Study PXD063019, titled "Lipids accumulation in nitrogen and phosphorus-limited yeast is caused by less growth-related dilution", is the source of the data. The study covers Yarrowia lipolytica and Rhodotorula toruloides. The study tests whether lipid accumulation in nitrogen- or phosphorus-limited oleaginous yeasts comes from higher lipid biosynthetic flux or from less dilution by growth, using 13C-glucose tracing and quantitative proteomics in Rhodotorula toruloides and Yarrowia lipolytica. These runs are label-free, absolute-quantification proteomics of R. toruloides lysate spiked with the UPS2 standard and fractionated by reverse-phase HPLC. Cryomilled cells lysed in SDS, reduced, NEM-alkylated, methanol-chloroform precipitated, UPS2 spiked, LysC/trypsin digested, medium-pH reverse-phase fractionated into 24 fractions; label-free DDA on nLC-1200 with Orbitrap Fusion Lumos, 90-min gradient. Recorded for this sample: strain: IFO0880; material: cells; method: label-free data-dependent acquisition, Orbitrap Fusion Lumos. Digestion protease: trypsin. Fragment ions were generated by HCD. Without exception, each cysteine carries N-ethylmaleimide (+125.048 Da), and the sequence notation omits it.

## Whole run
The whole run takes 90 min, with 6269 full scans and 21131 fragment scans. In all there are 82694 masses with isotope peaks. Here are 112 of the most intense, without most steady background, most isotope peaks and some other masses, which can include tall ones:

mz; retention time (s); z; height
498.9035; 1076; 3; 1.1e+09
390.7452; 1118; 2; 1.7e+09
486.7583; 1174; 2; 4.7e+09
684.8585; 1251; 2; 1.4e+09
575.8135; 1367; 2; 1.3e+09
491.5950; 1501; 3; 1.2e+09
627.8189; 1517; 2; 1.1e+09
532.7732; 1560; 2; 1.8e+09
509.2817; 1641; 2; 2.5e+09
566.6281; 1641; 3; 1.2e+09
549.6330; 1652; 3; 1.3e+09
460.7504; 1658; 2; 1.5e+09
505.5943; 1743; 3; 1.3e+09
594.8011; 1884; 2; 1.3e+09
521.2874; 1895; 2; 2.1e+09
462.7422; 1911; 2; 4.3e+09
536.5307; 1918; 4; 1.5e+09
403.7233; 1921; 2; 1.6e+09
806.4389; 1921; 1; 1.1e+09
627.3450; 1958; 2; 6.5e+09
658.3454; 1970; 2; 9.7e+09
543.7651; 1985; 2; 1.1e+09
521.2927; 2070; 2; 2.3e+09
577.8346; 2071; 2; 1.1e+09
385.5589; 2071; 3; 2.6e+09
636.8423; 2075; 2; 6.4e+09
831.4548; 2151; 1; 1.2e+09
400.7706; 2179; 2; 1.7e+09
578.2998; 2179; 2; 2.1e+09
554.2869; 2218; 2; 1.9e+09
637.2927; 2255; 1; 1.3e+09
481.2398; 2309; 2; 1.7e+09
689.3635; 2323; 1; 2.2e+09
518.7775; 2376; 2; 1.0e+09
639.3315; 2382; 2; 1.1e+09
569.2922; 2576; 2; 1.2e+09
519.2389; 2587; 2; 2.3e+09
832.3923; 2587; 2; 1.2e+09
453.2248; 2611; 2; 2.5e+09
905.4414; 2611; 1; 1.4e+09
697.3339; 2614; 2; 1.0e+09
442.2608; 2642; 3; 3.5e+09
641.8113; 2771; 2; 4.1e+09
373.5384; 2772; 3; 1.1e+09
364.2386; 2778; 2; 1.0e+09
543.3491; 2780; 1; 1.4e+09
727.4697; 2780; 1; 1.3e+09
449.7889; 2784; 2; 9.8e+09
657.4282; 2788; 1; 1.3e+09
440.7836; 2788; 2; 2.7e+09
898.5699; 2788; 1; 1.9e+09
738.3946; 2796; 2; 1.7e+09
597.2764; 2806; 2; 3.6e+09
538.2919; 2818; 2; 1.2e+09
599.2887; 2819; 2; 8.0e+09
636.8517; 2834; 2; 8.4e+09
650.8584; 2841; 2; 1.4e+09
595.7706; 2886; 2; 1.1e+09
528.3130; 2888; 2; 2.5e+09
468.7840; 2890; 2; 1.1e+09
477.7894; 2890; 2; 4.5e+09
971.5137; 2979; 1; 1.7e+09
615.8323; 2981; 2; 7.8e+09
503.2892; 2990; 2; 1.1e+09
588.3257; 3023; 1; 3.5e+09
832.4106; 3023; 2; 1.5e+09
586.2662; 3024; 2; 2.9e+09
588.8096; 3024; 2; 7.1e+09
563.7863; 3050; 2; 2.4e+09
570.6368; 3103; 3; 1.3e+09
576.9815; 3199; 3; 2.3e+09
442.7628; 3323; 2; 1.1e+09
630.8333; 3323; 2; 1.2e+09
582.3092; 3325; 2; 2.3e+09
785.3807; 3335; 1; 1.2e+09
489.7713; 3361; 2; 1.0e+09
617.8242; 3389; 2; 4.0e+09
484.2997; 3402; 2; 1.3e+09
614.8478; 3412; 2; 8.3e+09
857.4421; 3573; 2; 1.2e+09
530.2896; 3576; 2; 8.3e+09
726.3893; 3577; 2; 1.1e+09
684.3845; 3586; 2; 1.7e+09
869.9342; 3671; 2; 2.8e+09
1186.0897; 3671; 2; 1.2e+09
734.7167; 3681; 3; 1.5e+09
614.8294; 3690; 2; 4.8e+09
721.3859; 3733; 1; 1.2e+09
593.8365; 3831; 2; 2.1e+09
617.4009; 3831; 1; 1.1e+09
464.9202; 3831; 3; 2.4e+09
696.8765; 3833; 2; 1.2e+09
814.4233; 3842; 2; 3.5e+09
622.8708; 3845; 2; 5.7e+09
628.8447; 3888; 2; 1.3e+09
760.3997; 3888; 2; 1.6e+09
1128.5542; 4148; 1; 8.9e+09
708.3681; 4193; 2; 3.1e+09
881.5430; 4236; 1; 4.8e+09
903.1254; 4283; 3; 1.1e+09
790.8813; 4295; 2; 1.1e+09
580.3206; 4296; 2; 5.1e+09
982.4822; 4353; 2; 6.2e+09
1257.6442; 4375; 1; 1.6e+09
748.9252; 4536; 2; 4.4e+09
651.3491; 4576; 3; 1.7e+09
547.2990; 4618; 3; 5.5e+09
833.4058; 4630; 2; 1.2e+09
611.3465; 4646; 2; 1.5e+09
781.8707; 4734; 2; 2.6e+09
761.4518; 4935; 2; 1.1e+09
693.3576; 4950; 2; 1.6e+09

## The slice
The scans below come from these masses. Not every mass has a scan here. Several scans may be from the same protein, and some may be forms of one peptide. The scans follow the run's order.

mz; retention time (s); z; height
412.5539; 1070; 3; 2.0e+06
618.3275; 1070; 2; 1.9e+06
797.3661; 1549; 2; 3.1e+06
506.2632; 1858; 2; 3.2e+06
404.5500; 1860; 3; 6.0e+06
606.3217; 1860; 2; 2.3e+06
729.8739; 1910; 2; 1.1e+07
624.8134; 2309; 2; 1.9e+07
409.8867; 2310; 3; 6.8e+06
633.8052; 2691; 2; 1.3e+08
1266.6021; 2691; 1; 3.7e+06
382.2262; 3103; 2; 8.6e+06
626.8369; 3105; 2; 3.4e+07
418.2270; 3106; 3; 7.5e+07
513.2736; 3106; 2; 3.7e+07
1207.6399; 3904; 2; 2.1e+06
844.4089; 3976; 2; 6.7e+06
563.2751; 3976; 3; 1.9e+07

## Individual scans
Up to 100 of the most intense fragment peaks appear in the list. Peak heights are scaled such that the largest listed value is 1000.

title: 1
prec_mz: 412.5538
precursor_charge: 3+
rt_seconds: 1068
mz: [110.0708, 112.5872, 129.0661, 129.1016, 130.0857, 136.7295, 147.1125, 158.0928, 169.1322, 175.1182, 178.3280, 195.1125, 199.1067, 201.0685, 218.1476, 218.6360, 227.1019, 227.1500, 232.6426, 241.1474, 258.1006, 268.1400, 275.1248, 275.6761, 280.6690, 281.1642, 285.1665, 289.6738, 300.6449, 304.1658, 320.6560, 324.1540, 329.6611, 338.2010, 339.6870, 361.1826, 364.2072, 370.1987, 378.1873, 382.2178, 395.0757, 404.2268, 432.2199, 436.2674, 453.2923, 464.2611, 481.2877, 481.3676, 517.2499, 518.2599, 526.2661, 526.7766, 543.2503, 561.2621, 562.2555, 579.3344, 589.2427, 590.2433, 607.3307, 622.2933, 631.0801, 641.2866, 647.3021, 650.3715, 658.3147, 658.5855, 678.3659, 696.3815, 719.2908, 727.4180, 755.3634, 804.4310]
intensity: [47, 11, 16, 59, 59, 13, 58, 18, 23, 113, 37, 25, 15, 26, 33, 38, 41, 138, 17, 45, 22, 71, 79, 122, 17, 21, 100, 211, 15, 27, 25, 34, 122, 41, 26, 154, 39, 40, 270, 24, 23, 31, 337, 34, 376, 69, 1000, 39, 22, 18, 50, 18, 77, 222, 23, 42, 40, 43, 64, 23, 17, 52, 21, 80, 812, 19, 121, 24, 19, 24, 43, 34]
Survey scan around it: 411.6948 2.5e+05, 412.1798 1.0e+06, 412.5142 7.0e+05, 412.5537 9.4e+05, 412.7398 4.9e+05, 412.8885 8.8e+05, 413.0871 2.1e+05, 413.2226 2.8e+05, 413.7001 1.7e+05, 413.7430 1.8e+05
Candidate sequences:
1. QRPVPPEAGER (99%)
Source protein: Cell division control protein 42 (FGENESH: predicted gene_7.353, A0A061BLP8)
Peak annotations:
175.1182 y_1 +R
361.1826 y_3 +GE
432.2199 y_4 +A
561.2621 y_5 +E
658.3147 y_6 +P
329.6611 y_6 2+
755.3634 y_7 +P
378.1873 y_7 2+
285.1665 b_2 +QR
382.2178 b_3 +P
481.2877 b_4 +V
241.1474 b_4 2+
289.6738 b_5 2+ +P
338.2010 b_6 2+ +P
804.4310 b_7 +E
158.0928 y_1-NH3
543.2503 y_5-H2O
641.2866 y_6-NH3
320.6560 y_6-H2O 2+
268.1400 b_2-NH3
364.2072 b_3-H2O
464.2611 b_4-NH3
280.6690 b_5-H2O 2+
281.1642 b_5-NH3 2+
453.2923 a_4
129.0661 int(AG)
195.1125 int(PP)
199.1067 int(PE-CO)
227.1019 int(PE)
324.1540 int(PPE)

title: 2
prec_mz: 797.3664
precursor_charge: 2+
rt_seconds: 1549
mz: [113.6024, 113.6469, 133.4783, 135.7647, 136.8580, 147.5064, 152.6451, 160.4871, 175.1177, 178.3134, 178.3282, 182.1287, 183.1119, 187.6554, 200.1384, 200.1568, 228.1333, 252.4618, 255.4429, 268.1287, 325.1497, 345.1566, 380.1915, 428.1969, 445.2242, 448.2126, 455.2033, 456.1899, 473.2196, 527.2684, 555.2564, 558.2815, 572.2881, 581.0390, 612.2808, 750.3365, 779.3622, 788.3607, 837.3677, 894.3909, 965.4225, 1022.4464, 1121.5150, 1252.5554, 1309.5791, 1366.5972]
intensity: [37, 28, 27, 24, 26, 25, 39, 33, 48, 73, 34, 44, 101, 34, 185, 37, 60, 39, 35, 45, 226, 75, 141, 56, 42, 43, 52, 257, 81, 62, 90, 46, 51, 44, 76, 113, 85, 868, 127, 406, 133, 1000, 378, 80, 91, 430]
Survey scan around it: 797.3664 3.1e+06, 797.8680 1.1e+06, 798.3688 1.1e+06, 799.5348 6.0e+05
Candidate sequences:
1. QVGGMVGAGSGSASGSER (99%)
Source protein: YT521-B-like domain-domain containing protein (FGENESH: predicted gene_15.225, A0A0K3CQ12)
Peak annotations:
175.1177 y_1 +R
448.2126 y_4 +GSE
750.3365 y_8
837.3677 y_9 +S
894.3909 y_10 +G
965.4225 y_11 +A
1022.4464 y_12 +G
1121.5150 y_13 +V
1252.5554 y_14 +M
1309.5791 y_15 +G
1366.5972 y_16 +G
228.1333 b_2 +QV
473.2196 b_5 +GGM
572.2881 b_6 +V
268.1287 b_3-NH3
325.1497 b_4-NH3
455.2033 b_5-H2O
456.1899 b_5-NH3
555.2564 b_6-NH3
612.2808 b_7-NH3
200.1384 a_2
445.2242 a_5
788.3607 precursor-H2O 2+
345.1566 int(VGGM)

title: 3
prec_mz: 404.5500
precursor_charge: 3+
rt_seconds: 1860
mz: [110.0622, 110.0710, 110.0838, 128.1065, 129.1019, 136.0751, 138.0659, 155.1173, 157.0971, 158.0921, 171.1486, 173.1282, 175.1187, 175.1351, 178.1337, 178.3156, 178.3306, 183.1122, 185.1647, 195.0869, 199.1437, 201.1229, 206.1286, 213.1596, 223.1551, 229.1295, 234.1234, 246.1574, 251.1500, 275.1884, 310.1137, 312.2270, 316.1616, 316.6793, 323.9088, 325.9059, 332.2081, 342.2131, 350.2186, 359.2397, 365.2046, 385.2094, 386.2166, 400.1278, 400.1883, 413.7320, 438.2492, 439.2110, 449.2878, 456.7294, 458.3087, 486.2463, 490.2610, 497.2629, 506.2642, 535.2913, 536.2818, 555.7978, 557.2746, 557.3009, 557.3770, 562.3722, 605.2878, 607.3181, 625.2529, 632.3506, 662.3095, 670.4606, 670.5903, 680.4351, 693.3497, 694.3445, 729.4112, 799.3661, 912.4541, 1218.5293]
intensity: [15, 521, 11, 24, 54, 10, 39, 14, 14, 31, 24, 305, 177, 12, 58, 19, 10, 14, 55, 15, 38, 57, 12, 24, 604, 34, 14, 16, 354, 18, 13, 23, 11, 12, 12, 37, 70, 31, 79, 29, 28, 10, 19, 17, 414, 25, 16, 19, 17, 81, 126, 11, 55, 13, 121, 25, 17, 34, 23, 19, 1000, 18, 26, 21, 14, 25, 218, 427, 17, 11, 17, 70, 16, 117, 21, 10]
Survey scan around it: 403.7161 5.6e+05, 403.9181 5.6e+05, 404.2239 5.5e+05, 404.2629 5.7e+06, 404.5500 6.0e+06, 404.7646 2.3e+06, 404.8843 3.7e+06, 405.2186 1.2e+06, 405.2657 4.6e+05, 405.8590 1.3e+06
Candidate sequences:
1. TVVLHGDSIDR (99%)
Source protein: Proteophosphoglycan ppg4 (AAT19DRAFT_14989, A0A2T0A9N4)
Peak annotations:
175.1187 y_1 +R
490.2610 y_4 +SID
605.2878 y_5 +D
662.3095 y_6 +G
799.3661 y_7 +H
400.1883 y_7 2+
912.4541 y_8 +L
456.7294 y_8 2+
506.2642 y_9 2+ +V
555.7978 y_10 2+ +V
201.1229 b_2 +TV
158.0921 y_1-NH3
497.2629 y_9-H2O 2+
183.1122 b_2-H2O
173.1282 a_2
310.1137 int(HGD)
312.2270 int(VVL)
350.2186 int(VLH)
449.2878 int(VVLH)
110.0710 imm(H)

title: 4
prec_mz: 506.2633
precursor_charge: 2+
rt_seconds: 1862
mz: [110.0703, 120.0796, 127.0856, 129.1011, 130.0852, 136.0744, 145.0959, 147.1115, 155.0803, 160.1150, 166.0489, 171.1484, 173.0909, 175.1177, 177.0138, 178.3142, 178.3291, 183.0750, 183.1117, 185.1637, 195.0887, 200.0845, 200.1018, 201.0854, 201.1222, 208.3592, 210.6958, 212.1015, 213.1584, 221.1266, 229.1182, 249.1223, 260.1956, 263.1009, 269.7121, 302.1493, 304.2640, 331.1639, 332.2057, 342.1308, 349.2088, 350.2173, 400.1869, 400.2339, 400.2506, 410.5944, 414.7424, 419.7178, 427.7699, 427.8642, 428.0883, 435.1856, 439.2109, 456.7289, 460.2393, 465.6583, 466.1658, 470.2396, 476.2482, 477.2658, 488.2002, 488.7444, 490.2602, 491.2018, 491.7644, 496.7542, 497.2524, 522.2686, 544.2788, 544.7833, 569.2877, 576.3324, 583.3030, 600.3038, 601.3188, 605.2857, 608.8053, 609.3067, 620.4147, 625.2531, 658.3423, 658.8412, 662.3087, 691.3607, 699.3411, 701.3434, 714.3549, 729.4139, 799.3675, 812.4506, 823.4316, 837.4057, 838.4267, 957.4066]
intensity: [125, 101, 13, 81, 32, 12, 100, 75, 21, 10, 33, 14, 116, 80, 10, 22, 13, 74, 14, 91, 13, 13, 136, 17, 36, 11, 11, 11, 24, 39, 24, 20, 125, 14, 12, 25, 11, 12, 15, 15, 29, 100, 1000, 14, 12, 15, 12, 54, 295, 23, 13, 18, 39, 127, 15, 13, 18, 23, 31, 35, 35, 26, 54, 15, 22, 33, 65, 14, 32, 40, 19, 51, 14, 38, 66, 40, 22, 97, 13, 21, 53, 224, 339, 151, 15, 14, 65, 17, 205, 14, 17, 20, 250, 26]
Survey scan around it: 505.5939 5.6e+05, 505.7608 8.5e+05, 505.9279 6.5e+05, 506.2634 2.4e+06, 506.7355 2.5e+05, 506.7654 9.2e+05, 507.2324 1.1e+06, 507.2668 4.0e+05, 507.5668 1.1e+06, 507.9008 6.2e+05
Compared with scan 3, the neutral mass is about 200.12 Da lighter. The two peak together, so the shorter may have broken off the longer in the ion source. The peaks in common include scan 3's y_1, y_4, y_5, y_6, y_7, y_7 2+ and y_8 2+.
Candidate sequences:
1. VLHGDSIDR (99%)
Source protein: Proteophosphoglycan ppg4 (AAT19DRAFT_14989, A0A2T0A9N4)
Peak annotations:
175.1177 y_1 +R
490.2602 y_4 +SID
605.2857 y_5 +D
662.3087 y_6 +G
799.3675 y_7 +H
400.1869 y_7 2+
456.7289 y_8 2+ +L
213.1584 b_2 +VL
350.2173 b_3 +H
522.2686 b_5 +GD
837.4057 b_8 +SID
332.2057 b_3-H2O
185.1637 a_2
497.2524 precursor-H2O 2+
183.1117 int(SI-H2O)
195.0887 int(HG)
201.1222 int(SI)
229.1182 int(ID)
110.0703 imm(H)

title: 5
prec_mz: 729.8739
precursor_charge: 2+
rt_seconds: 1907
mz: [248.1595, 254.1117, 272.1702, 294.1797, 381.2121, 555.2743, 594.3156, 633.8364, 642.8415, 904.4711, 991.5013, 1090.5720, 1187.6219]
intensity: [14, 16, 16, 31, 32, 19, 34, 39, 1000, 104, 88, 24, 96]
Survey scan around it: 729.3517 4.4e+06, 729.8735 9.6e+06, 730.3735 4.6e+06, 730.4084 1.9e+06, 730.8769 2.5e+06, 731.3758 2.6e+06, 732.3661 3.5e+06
Candidate sequences:
1. SSPPVSPSAAASATTK (90%)
Source protein: Uncharacterized protein (AAT19DRAFT_13676, A0A2T0AC90)
Peak annotations:
248.1595 y_2 +TK
904.4711 y_10
991.5013 y_11 +S
1090.5720 y_12 +V
1187.6219 y_13 +P
594.3156 y_13 2+
642.8415 y_14 2+ +P
555.2743 b_6
633.8364 y_14-H2O 2+
254.1117 b_3-H2O
294.1797 int(PPV)
381.2121 int(SPPV)

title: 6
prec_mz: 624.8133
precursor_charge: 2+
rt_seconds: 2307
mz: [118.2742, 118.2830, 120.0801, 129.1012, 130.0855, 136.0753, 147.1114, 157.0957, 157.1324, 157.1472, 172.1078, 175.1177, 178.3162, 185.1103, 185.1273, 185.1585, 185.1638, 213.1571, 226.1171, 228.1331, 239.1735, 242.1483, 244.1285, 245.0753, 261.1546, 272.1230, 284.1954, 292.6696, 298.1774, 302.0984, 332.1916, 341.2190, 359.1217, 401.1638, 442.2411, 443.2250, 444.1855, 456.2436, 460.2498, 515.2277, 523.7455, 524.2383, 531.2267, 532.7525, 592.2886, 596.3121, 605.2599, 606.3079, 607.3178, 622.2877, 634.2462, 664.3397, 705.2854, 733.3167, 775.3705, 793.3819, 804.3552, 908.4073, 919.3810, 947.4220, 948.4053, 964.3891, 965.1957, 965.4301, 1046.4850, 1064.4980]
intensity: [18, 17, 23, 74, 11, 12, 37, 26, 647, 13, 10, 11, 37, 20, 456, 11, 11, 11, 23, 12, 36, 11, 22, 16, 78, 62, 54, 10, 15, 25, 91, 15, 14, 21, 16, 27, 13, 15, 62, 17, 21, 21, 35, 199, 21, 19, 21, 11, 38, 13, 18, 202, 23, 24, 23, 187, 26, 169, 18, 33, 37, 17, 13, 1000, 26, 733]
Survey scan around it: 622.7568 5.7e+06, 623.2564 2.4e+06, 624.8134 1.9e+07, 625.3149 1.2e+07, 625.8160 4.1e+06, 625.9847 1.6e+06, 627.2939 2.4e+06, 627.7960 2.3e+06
Candidate sequences:
1. AIVGDEGFQANK (99%)
Source protein: Ribonuclease H (AAT19DRAFT_15433, A0A2T0A7G3)
Peak annotations:
147.1114 y_1 +K
261.1546 y_2 +N
332.1916 y_3 +A
460.2498 y_4 +Q
607.3178 y_5 +F
664.3397 y_6 +G
793.3819 y_7 +E
908.4073 y_8 +D
965.4301 y_9 +G
1064.4980 y_10 +V
532.7525 y_10 2+
185.1273 b_2 +AI
284.1954 b_3 +V
341.2190 b_4 +G
456.2436 b_5 +D
129.1012 y_1-H2O
130.0855 y_1-NH3
244.1285 y_2-NH3
442.2411 y_4-H2O
443.2250 y_4-NH3
775.3705 y_7-H2O
947.4220 y_9-H2O
948.4053 y_9-NH3
1046.4850 y_10-H2O
523.7455 y_10-H2O 2+
524.2383 y_10-NH3 2+
157.1324 a_2
157.0957 int(VG)
185.1638 int(IV-CO)
213.1571 int(IV)
245.0753 int(DE)
272.1230 int(VGD)
302.0984 int(GDE)
401.1638 int(VGDE)
120.0801 imm(F)

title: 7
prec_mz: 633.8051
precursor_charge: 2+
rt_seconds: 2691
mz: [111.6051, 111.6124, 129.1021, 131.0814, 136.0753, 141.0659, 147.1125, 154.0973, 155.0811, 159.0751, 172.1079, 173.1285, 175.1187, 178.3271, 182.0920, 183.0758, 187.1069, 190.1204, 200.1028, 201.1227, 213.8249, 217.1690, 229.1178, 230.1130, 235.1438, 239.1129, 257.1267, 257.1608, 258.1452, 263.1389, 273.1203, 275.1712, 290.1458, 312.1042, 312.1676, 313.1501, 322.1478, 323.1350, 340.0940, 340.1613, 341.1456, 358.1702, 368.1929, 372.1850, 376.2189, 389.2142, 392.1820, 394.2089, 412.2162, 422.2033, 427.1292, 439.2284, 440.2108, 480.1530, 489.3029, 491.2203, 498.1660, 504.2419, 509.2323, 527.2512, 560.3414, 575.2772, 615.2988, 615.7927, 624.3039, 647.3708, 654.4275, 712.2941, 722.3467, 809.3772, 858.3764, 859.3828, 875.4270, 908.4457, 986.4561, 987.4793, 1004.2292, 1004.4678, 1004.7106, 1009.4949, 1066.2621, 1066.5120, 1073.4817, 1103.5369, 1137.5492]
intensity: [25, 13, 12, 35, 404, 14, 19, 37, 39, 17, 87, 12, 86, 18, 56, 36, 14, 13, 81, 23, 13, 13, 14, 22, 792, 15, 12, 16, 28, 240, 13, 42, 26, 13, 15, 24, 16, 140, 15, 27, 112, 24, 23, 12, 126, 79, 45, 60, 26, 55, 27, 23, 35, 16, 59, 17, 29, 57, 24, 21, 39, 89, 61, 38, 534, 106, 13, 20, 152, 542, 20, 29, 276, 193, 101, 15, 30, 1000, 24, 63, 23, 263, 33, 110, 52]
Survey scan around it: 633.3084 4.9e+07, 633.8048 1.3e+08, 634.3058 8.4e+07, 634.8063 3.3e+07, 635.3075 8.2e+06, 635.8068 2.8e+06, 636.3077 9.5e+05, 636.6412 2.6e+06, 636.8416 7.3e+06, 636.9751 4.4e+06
Candidate sequences:
1. YVECSALTQK (99%)
Source protein: Cell division control protein 42 (FGENESH: predicted gene_7.353, A0A061BLP8)
Peak annotations:
147.1125 y_1 +K
275.1712 y_2 +Q
376.2189 y_3 +T
489.3029 y_4 +L
560.3414 y_5 +A
647.3708 y_6 +S
875.4270 y_7 +C
1004.4678 y_8 +E
1103.5369 y_9 +V
263.1389 b_2 +YV
392.1820 b_3 +E
129.1021 y_1-H2O
257.1608 y_2-H2O
258.1452 y_2-NH3
986.4561 y_8-H2O
235.1438 a_2
131.0814 int(SA-CO)
141.0659 int(SA-H2O)
159.0751 int(SA)
201.1227 int(VE-CO)
229.1178 int(VE)
230.1130 int(TQ)
136.0753 imm(Y)
Looks chimeric with: QAGTVSFADVDR [z=2] - y_1 175.1187, b_2 200.1028, b_3 257.1267, y_2 290.1458, b_4 358.1702, y_3 389.2142, y_4 504.2419, y_5 575.2772, y_6 722.3467, y_7 809.3772, y_8 908.4457, y_9 1009.4949, y_10 1066.5120, y_11 1137.5492

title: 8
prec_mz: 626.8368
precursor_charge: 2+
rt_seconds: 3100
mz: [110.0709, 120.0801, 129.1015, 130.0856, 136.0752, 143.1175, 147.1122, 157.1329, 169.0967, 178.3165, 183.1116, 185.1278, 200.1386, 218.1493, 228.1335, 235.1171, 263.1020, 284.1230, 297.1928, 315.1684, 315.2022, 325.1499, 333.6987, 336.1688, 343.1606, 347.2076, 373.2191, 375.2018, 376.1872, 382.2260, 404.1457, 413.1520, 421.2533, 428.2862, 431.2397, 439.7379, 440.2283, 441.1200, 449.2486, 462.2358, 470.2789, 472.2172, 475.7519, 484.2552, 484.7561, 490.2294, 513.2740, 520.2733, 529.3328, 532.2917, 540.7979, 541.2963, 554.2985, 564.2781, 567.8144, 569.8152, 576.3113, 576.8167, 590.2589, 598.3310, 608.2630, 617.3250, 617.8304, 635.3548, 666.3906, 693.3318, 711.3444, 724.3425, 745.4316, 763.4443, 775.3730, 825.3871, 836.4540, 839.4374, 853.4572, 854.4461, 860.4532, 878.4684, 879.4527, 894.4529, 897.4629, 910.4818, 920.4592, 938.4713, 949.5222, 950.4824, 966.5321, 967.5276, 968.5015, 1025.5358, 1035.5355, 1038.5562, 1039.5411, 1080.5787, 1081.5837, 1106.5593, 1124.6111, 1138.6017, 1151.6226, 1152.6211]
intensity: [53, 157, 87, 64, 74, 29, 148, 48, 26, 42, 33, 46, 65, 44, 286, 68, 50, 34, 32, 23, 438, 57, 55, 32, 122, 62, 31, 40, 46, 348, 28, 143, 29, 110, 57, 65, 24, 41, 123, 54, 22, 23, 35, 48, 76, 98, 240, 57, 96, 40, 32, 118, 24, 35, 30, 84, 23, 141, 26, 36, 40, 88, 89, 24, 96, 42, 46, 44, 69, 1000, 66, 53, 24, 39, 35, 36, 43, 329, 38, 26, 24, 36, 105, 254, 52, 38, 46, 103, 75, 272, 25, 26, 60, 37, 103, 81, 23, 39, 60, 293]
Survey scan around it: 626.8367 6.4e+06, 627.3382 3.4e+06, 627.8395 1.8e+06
Candidate sequences:
1. GGLFDPHTLPAK (99%)
Source protein: BY PROTMAP: gi|472587548|gb|EMS25044.1| protein of GFA family [Rhodosporidium toruloides NP11] gi|647398596|emb|CDR42637.1| RHTO0S07e02432g1_1 [Rhodosporidium toruloides] (FGENESH: predicted gene_7.46, A0A0K3CH05)
Peak annotations:
147.1122 y_1 +K
218.1493 y_2 +A
315.2022 y_3 +P
428.2862 y_4 +L
529.3328 y_5 +T
666.3906 y_6 +H
333.6987 y_6 2+
763.4443 y_7 +P
382.2260 y_7 2+
878.4684 y_8 +D
439.7379 y_8 2+
1025.5358 y_9 +F
513.2740 y_9 2+
569.8152 y_10 2+ +L
598.3310 y_11 2+ +G
228.1335 b_3 +GGL
375.2018 b_4 +F
490.2294 b_5 +D
724.3425 b_7 +PH
825.3871 b_8 +T
938.4713 b_9 +L
1106.5593 b_11 +PA
129.1015 y_1-H2O
130.0856 y_1-NH3
297.1928 y_3-H2O
745.4316 y_7-H2O
373.2191 y_7-H2O 2+
860.4532 y_8-H2O
472.2172 b_5-H2O
920.4592 b_9-H2O
200.1386 a_3
347.2076 a_4
462.2358 a_5
910.4818 a_9
617.8304 precursor-H2O 2+
169.0967 int(PA)
235.1171 int(PH)
263.1020 int(FD)
336.1688 int(PHT)
376.1872 int(LFD)
449.2486 int(PHTL)
110.0709 imm(H)
120.0801 imm(F)

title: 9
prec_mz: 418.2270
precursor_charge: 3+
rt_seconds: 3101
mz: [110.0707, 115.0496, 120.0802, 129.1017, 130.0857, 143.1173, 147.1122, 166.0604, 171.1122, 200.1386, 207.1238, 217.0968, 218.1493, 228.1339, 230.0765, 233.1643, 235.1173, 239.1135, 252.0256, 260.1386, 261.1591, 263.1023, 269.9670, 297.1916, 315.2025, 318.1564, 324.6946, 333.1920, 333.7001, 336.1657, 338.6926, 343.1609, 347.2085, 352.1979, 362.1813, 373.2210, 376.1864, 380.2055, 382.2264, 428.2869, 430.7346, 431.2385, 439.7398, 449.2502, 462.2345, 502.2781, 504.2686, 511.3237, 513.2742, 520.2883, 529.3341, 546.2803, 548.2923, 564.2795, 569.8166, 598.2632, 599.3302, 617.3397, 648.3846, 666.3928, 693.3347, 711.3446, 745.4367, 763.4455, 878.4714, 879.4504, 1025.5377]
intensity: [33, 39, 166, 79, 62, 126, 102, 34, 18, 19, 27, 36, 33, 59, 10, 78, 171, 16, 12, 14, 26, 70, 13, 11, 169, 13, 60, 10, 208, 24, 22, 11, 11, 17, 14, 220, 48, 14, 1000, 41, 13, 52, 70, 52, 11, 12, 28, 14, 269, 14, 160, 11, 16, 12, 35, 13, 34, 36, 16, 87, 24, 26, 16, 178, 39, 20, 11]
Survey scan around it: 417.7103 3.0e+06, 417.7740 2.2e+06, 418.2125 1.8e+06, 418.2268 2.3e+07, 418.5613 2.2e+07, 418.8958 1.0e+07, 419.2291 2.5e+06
Same neutral mass as scan 8, at another charge and at about the same time. Shared peaks include scan 8's y_6 2+, y_7, y_7 2+, y_8, y_8 2+, y_9, y_9 2+ and y_10 2+.
Candidate sequences:
1. GGLFDPHTLPAK (99%)
Source protein: BY PROTMAP: gi|472587548|gb|EMS25044.1| protein of GFA family [Rhodosporidium toruloides NP11] gi|647398596|emb|CDR42637.1| RHTO0S07e02432g1_1 [Rhodosporidium toruloides] (FGENESH: predicted gene_7.46, A0A0K3CH05)
Peak annotations:
147.1122 y_1 +K
218.1493 y_2 +A
315.2025 y_3 +P
428.2869 y_4 +L
529.3341 y_5 +T
666.3928 y_6 +H
333.7001 y_6 2+
763.4455 y_7 +P
382.2264 y_7 2+
878.4714 y_8 +D
439.7398 y_8 2+
1025.5377 y_9 +F
513.2742 y_9 2+
569.8166 y_10 2+ +L
115.0496 b_2 +GG
228.1339 b_3 +L
129.1017 y_1-H2O
130.0857 y_1-NH3
297.1916 y_3-H2O
511.3237 y_5-H2O
648.3846 y_6-H2O
324.6946 y_6-H2O 2+
745.4367 y_7-H2O
373.2210 y_7-H2O 2+
430.7346 y_8-H2O 2+
504.2686 y_9-H2O 2+
200.1386 a_3
143.1173 int(GL-CO)
171.1122 int(GL)
207.1238 int(PH-CO)
233.1643 int(LF-CO)
235.1173 int(PH)
239.1135 int(HT)
261.1591 int(LF)
263.1023 int(FD)
318.1564 int(PHT-H2O)
336.1657 int(PHT)
352.1979 int(HTL)
376.1864 int(LFD)
449.2502 int(PHTL)
617.3397 int(PHTLPA)
110.0707 imm(H)
120.0802 imm(F)

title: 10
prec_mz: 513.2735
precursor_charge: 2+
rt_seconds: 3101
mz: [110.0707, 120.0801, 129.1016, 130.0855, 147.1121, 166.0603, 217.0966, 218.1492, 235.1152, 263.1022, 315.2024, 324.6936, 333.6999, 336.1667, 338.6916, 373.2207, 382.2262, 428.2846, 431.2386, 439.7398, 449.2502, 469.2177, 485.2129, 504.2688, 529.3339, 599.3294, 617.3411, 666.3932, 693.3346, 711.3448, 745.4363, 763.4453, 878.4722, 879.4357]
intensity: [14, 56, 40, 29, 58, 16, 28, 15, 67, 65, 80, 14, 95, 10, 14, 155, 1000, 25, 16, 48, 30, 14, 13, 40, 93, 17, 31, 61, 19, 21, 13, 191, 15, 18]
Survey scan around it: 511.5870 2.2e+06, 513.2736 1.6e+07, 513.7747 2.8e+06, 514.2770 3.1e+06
Against scan 8, this peptide measures about 227.13 Da lighter. The two peak together, so the shorter may have broken off the longer in the ion source. The peaks in common include scan 8's y_4, y_5, y_6, y_6 2+, y_7, y_7 2+, y_8 and y_8 2+. Moved by the same mass: that scan's b_5 to 263.1022 (b_2 here), b_9 to 711.3448 (b_6 here), b_11 to 879.4357 (b_8 here).
Candidate sequences:
1. FDPHTLPAK (99%)
Source protein: BY PROTMAP: gi|472587548|gb|EMS25044.1| protein of GFA family [Rhodosporidium toruloides NP11] gi|647398596|emb|CDR42637.1| RHTO0S07e02432g1_1 [Rhodosporidium toruloides] (FGENESH: predicted gene_7.46, A0A0K3CH05)
Peak annotations:
147.1121 y_1 +K
218.1492 y_2 +A
315.2024 y_3 +P
428.2846 y_4 +L
529.3339 y_5 +T
666.3932 y_6 +H
333.6999 y_6 2+
763.4453 y_7 +P
382.2262 y_7 2+
878.4722 y_8 +D
439.7398 y_8 2+
263.1022 b_2 +FD
711.3448 b_6
879.4357 b_8 +PA
129.1016 y_1-H2O
130.0855 y_1-NH3
324.6936 y_6-H2O 2+
745.4363 y_7-H2O
373.2207 y_7-H2O 2+
693.3346 b_6-H2O
504.2688 precursor-H2O 2+
336.1667 int(PHT)
449.2502 int(PHTL)
617.3411 int(PHTLPA)
110.0707 imm(H)
120.0801 imm(F)

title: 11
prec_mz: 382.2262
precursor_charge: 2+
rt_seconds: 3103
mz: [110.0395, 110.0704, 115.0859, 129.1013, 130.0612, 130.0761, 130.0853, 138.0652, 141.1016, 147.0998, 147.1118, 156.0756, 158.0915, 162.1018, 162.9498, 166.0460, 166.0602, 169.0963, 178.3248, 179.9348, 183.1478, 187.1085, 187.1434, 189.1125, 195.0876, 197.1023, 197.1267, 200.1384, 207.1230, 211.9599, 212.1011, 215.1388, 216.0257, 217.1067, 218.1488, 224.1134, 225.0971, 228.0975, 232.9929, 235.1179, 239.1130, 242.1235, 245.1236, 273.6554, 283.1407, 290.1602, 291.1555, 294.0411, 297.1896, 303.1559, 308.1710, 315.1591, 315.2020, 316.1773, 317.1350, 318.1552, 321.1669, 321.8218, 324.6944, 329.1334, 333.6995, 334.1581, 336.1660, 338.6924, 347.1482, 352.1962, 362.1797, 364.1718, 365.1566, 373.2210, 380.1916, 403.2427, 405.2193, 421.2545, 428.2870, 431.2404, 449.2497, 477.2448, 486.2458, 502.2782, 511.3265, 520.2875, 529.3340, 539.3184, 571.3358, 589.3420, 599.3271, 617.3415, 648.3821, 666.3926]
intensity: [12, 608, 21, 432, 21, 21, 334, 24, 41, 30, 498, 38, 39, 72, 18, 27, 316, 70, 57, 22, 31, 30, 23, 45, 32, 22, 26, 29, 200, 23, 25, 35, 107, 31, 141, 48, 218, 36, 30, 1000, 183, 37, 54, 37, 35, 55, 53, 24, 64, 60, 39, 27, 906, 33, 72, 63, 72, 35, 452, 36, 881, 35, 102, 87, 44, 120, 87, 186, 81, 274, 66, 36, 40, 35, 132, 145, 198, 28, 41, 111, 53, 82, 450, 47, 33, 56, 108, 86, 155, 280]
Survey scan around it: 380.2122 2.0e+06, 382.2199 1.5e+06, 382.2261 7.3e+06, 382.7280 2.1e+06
Compared with scan 10, the neutral mass is about 262.09 Da lighter. The peaks in common include that scan's y_1, y_2, y_3, y_4, y_5, y_6 and y_6 2+. Shifted by that mass: scan 10's b_6 to 449.2497 (b_4 here), b_8 to 617.3415 (b_6 here).
Candidate sequences:
1. PHTLPAK (99%)
Source protein: BY PROTMAP: gi|472587548|gb|EMS25044.1| protein of GFA family [Rhodosporidium toruloides NP11] gi|647398596|emb|CDR42637.1| RHTO0S07e02432g1_1 [Rhodosporidium toruloides] (FGENESH: predicted gene_7.46, A0A0K3CH05)
Peak annotations:
147.1118 y_1 +K
218.1488 y_2 +A
315.2020 y_3 +P
428.2870 y_4 +L
529.3340 y_5 +T
666.3926 y_6 +H
333.6995 y_6 2+
235.1179 b_2 +PH
336.1660 b_3 +T
449.2497 b_4 +L
273.6554 b_5 2+ +P
617.3415 b_6 +A
129.1013 y_1-H2O
130.0853 y_1-NH3
200.1384 y_2-H2O
297.1896 y_3-H2O
511.3265 y_5-H2O
648.3821 y_6-H2O
324.6944 y_6-H2O 2+
217.1067 b_2-H2O
318.1552 b_3-H2O
431.2404 b_4-H2O
599.3271 b_6-H2O
207.1230 a_2
308.1710 a_3
421.2545 a_4
589.3420 a_6
373.2210 precursor-H2O 2+
141.1016 int(PA-CO)
169.0963 int(PA)
187.1434 int(TL-CO)
197.1267 int(TL-H2O)
215.1388 int(TL)
239.1130 int(HT)
352.1962 int(HTL)
110.0704 imm(H)

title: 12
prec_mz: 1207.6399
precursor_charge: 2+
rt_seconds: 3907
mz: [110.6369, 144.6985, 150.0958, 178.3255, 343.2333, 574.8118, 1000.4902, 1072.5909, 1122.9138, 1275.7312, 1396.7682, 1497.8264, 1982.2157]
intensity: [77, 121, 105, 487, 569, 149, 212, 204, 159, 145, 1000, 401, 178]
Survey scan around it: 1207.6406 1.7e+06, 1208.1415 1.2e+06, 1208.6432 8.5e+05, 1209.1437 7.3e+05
Candidate sequences:
1. SAAILDSSTATPVQGGSTGSLAVPVK (60%)
2. another sequence or form (40%)
Source protein: YT521-B-like domain-domain containing protein (FGENESH: predicted gene_15.225, A0A0K3CQ12), if the peptide is right
Peak annotations:
343.2333 y_3 +PVK
1072.5909 y_12
1396.7682 y_15 +PVQ
1497.8264 y_16 +T
1000.4902 b_11-H2O

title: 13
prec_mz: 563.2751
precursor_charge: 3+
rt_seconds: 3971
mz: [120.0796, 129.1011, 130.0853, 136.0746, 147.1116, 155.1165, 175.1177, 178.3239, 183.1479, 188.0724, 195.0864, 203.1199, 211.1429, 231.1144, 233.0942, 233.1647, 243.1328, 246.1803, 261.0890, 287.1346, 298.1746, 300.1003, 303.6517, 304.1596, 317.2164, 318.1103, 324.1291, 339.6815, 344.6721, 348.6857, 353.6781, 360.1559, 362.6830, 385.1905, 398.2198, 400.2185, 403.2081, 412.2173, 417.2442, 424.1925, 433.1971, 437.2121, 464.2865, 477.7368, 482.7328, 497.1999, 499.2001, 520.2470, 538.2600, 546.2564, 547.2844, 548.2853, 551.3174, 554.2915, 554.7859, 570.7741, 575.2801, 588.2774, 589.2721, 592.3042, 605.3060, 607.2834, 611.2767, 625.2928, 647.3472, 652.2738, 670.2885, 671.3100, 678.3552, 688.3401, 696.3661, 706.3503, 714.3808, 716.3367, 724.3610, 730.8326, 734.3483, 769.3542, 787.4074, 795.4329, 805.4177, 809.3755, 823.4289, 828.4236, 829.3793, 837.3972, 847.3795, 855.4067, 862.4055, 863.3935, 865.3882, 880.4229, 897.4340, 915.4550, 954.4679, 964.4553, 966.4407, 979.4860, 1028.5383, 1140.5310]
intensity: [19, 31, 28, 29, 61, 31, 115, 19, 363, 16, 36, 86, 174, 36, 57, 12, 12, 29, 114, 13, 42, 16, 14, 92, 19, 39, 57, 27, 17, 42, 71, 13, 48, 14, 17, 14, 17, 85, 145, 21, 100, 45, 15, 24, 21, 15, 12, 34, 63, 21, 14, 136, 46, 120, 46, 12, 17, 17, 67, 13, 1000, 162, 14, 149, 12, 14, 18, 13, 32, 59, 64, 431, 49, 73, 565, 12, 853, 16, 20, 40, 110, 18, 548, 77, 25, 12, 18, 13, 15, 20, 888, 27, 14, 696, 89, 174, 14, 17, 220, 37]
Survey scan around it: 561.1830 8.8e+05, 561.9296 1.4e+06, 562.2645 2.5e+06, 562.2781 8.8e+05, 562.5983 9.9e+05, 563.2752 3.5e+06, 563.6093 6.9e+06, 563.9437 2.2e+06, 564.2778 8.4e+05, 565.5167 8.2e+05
Candidate sequences:
1. GHELTSVVMEGMLER (99%)
Source protein: BY PROTMAP: gi|472588017|gb|EMS25513.1| PH domain containing protein [Rhodosporidium toruloides NP11] gi|647401479|emb|CDR47744.1| RHTO0S15e01442g1_1 [Rhodosporidium toruloides] (FGENESH: predicted gene_7.474, A0A0K3CH19)
Peak annotations:
175.1177 y_1 +R
304.1596 y_2 +E
417.2442 y_3 +L
548.2853 y_4 +M
605.3060 y_5 +G
734.3483 y_6 +E
865.3882 y_7 +M
433.1971 y_7 2+
964.4553 y_8 +V
482.7328 y_8 2+
195.0864 b_2 +GH
324.1291 b_3 +E
437.2121 b_4 +L
538.2600 b_5 +T
625.2928 b_6 +S
724.3610 b_7 +V
362.6830 b_7 2+
823.4289 b_8 +V
412.2173 b_8 2+
954.4679 b_9 +M
477.7368 b_9 2+
1140.5310 b_11 +EG
570.7741 b_11 2+
287.1346 y_2-NH3
400.2185 y_3-NH3
588.2774 y_5-NH3
716.3367 y_6-H2O
847.3795 y_7-H2O
424.1925 y_7-H2O 2+
520.2470 b_5-H2O
607.2834 b_6-H2O
706.3503 b_7-H2O
353.6781 b_7-H2O 2+
805.4177 b_8-H2O
403.2081 b_8-H2O 2+
696.3661 a_7
795.4329 a_8
203.1199 int(VM-CO)
231.1144 int(VM)
233.0942 int(ME-CO)
243.1328 int(EL)
261.0890 int(ME)
300.1003 int(MEG-H2O)
318.1103 int(MEG)
360.1559 int(VME)

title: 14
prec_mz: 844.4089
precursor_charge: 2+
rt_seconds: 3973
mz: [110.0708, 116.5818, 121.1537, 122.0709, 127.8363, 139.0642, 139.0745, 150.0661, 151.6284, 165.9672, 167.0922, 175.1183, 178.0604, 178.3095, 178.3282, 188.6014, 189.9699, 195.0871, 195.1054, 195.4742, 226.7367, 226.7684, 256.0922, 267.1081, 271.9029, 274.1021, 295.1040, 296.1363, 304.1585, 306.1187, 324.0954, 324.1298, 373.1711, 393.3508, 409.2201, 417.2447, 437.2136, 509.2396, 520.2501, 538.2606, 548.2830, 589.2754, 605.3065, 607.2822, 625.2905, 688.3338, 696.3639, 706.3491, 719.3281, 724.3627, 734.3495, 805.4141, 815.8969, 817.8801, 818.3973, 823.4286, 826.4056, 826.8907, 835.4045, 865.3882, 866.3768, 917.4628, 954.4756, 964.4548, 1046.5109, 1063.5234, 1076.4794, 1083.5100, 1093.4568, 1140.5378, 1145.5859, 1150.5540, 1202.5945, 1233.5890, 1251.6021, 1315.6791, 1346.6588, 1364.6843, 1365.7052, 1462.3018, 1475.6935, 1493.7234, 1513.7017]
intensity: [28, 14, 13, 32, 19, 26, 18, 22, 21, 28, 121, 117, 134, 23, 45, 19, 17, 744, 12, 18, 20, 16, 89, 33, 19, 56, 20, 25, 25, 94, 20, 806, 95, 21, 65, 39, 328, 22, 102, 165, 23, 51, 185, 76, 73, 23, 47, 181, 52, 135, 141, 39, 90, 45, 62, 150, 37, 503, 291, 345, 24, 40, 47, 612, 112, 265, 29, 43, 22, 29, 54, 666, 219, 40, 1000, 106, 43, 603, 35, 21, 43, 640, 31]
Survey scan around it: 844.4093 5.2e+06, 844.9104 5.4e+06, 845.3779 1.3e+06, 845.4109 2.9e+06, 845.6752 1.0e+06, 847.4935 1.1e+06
Same neutral mass as scan 13, in a different charge state and at about the same time. The peaks in common include that scan's y_1, y_2, y_3, y_4, y_5, y_6, y_7 and y_8.
Candidate sequences:
1. GHELTSVVMEGMLER (99%)
Source protein: BY PROTMAP: gi|472588017|gb|EMS25513.1| PH domain containing protein [Rhodosporidium toruloides NP11] gi|647401479|emb|CDR47744.1| RHTO0S15e01442g1_1 [Rhodosporidium toruloides] (FGENESH: predicted gene_7.474, A0A0K3CH19)
Peak annotations:
175.1183 y_1 +R
304.1585 y_2 +E
417.2447 y_3 +L
548.2830 y_4 +M
605.3065 y_5 +G
734.3495 y_6 +E
865.3882 y_7 +M
964.4548 y_8 +V
1063.5234 y_9 +V
1150.5540 y_10 +S
1251.6021 y_11 +T
1364.6843 y_12 +L
1493.7234 y_13 +E
815.8969 y_14 2+ +H
195.0871 b_2 +GH
324.1298 b_3 +E
437.2136 b_4 +L
538.2606 b_5 +T
625.2905 b_6 +S
724.3627 b_7 +V
823.4286 b_8 +V
954.4756 b_9 +M
1083.5100 b_10 +E
1140.5378 b_11 +G
1513.7017 b_14 +MLE
1233.5890 y_11-H2O
306.1187 b_3-H2O
520.2501 b_5-H2O
607.2822 b_6-H2O
706.3491 b_7-H2O
805.4141 b_8-H2O
167.0922 a_2
296.1363 a_3
409.2201 a_4
696.3639 a_7
835.4045 precursor-H2O 2+
267.1081 int(HE)
110.0708 imm(H)

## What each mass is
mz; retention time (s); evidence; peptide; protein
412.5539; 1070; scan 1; QRPVPPEAGER; Cell division control protein 42 (A0A061BLP8)
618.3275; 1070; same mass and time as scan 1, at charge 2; QRPVPPEAGER; Cell division control protein 42 (A0A061BLP8)
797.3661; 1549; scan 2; QVGGMVGAGSGSASGSER; YT521-B-like domain-domain containing protein (A0A0K3CQ12)
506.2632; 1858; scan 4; VLHGDSIDR; Proteophosphoglycan ppg4 (A0A2T0A9N4)
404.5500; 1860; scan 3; TVVLHGDSIDR; Proteophosphoglycan ppg4 (A0A2T0A9N4)
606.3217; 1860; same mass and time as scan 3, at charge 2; TVVLHGDSIDR; Proteophosphoglycan ppg4 (A0A2T0A9N4)
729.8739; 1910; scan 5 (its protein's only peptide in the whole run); SSPPVSPSAAASATTK; Uncharacterized protein (A0A2T0AC90) (rests on one peptide)
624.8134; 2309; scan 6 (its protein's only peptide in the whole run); AIVGDEGFQANK; Ribonuclease H (A0A2T0A7G3) (rests on one peptide)
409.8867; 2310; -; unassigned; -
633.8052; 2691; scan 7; YVECSALTQK; Cell division control protein 42 (A0A061BLP8)
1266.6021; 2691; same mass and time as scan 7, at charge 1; YVECSALTQK; Cell division control protein 42 (A0A061BLP8)
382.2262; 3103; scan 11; PHTLPAK; BY PROTMAP: gi|472587548|gb|EMS25044.1| protein of GFA family [Rhodosporidium toruloides NP11] gi|647398596|emb|CDR42637.1| RHTO0S07e02432g1_1 [Rhodosporidium toruloides] (A0A0K3CH05)
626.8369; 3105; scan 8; GGLFDPHTLPAK; BY PROTMAP: gi|472587548|gb|EMS25044.1| protein of GFA family [Rhodosporidium toruloides NP11] gi|647398596|emb|CDR42637.1| RHTO0S07e02432g1_1 [Rhodosporidium toruloides] (A0A0K3CH05)
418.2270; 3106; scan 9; GGLFDPHTLPAK; BY PROTMAP: gi|472587548|gb|EMS25044.1| protein of GFA family [Rhodosporidium toruloides NP11] gi|647398596|emb|CDR42637.1| RHTO0S07e02432g1_1 [Rhodosporidium toruloides] (A0A0K3CH05)
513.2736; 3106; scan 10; FDPHTLPAK; BY PROTMAP: gi|472587548|gb|EMS25044.1| protein of GFA family [Rhodosporidium toruloides NP11] gi|647398596|emb|CDR42637.1| RHTO0S07e02432g1_1 [Rhodosporidium toruloides] (A0A0K3CH05)
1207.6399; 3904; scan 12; SAAILDSSTATPVQGGSTGSLAVPVK (uncertain); YT521-B-like domain-domain containing protein (A0A0K3CQ12), if the peptide is right
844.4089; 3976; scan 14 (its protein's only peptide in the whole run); GHELTSVVMEGMLER; BY PROTMAP: gi|472588017|gb|EMS25513.1| PH domain containing protein [Rhodosporidium toruloides NP11] gi|647401479|emb|CDR47744.1| RHTO0S15e01442g1_1 [Rhodosporidium toruloides] (A0A0K3CH19) (rests on one peptide)
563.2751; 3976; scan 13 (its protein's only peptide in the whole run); GHELTSVVMEGMLER; BY PROTMAP: gi|472588017|gb|EMS25513.1| PH domain containing protein [Rhodosporidium toruloides NP11] gi|647401479|emb|CDR47744.1| RHTO0S15e01442g1_1 [Rhodosporidium toruloides] (A0A0K3CH19) (rests on one peptide)

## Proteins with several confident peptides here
- Scans 1 and 7: 2 peptides of Cell division control protein 42 (FGENESH: predicted gene_7.353, A0A061BLP8). These scans cover residues 134-144 and 154-163 of its 191 residues.
- Scans 3 and 4: 2 peptides of Proteophosphoglycan ppg4 (AAT19DRAFT_14989, A0A2T0A9N4). These scans cover residues 184-194 of its 506 residues.
- Scans 8, 9, 10 and 11: 3 peptides of BY PROTMAP: gi|472587548|gb|EMS25044.1| protein of GFA family [Rhodosporidium toruloides NP11] gi|647398596|emb|CDR42637.1| RHTO0S07e02432g1_1 [Rhodosporidium toruloides] (FGENESH: predicted gene_7.46, A0A0K3CH05). These scans cover residues 100-111 of its 138 residues.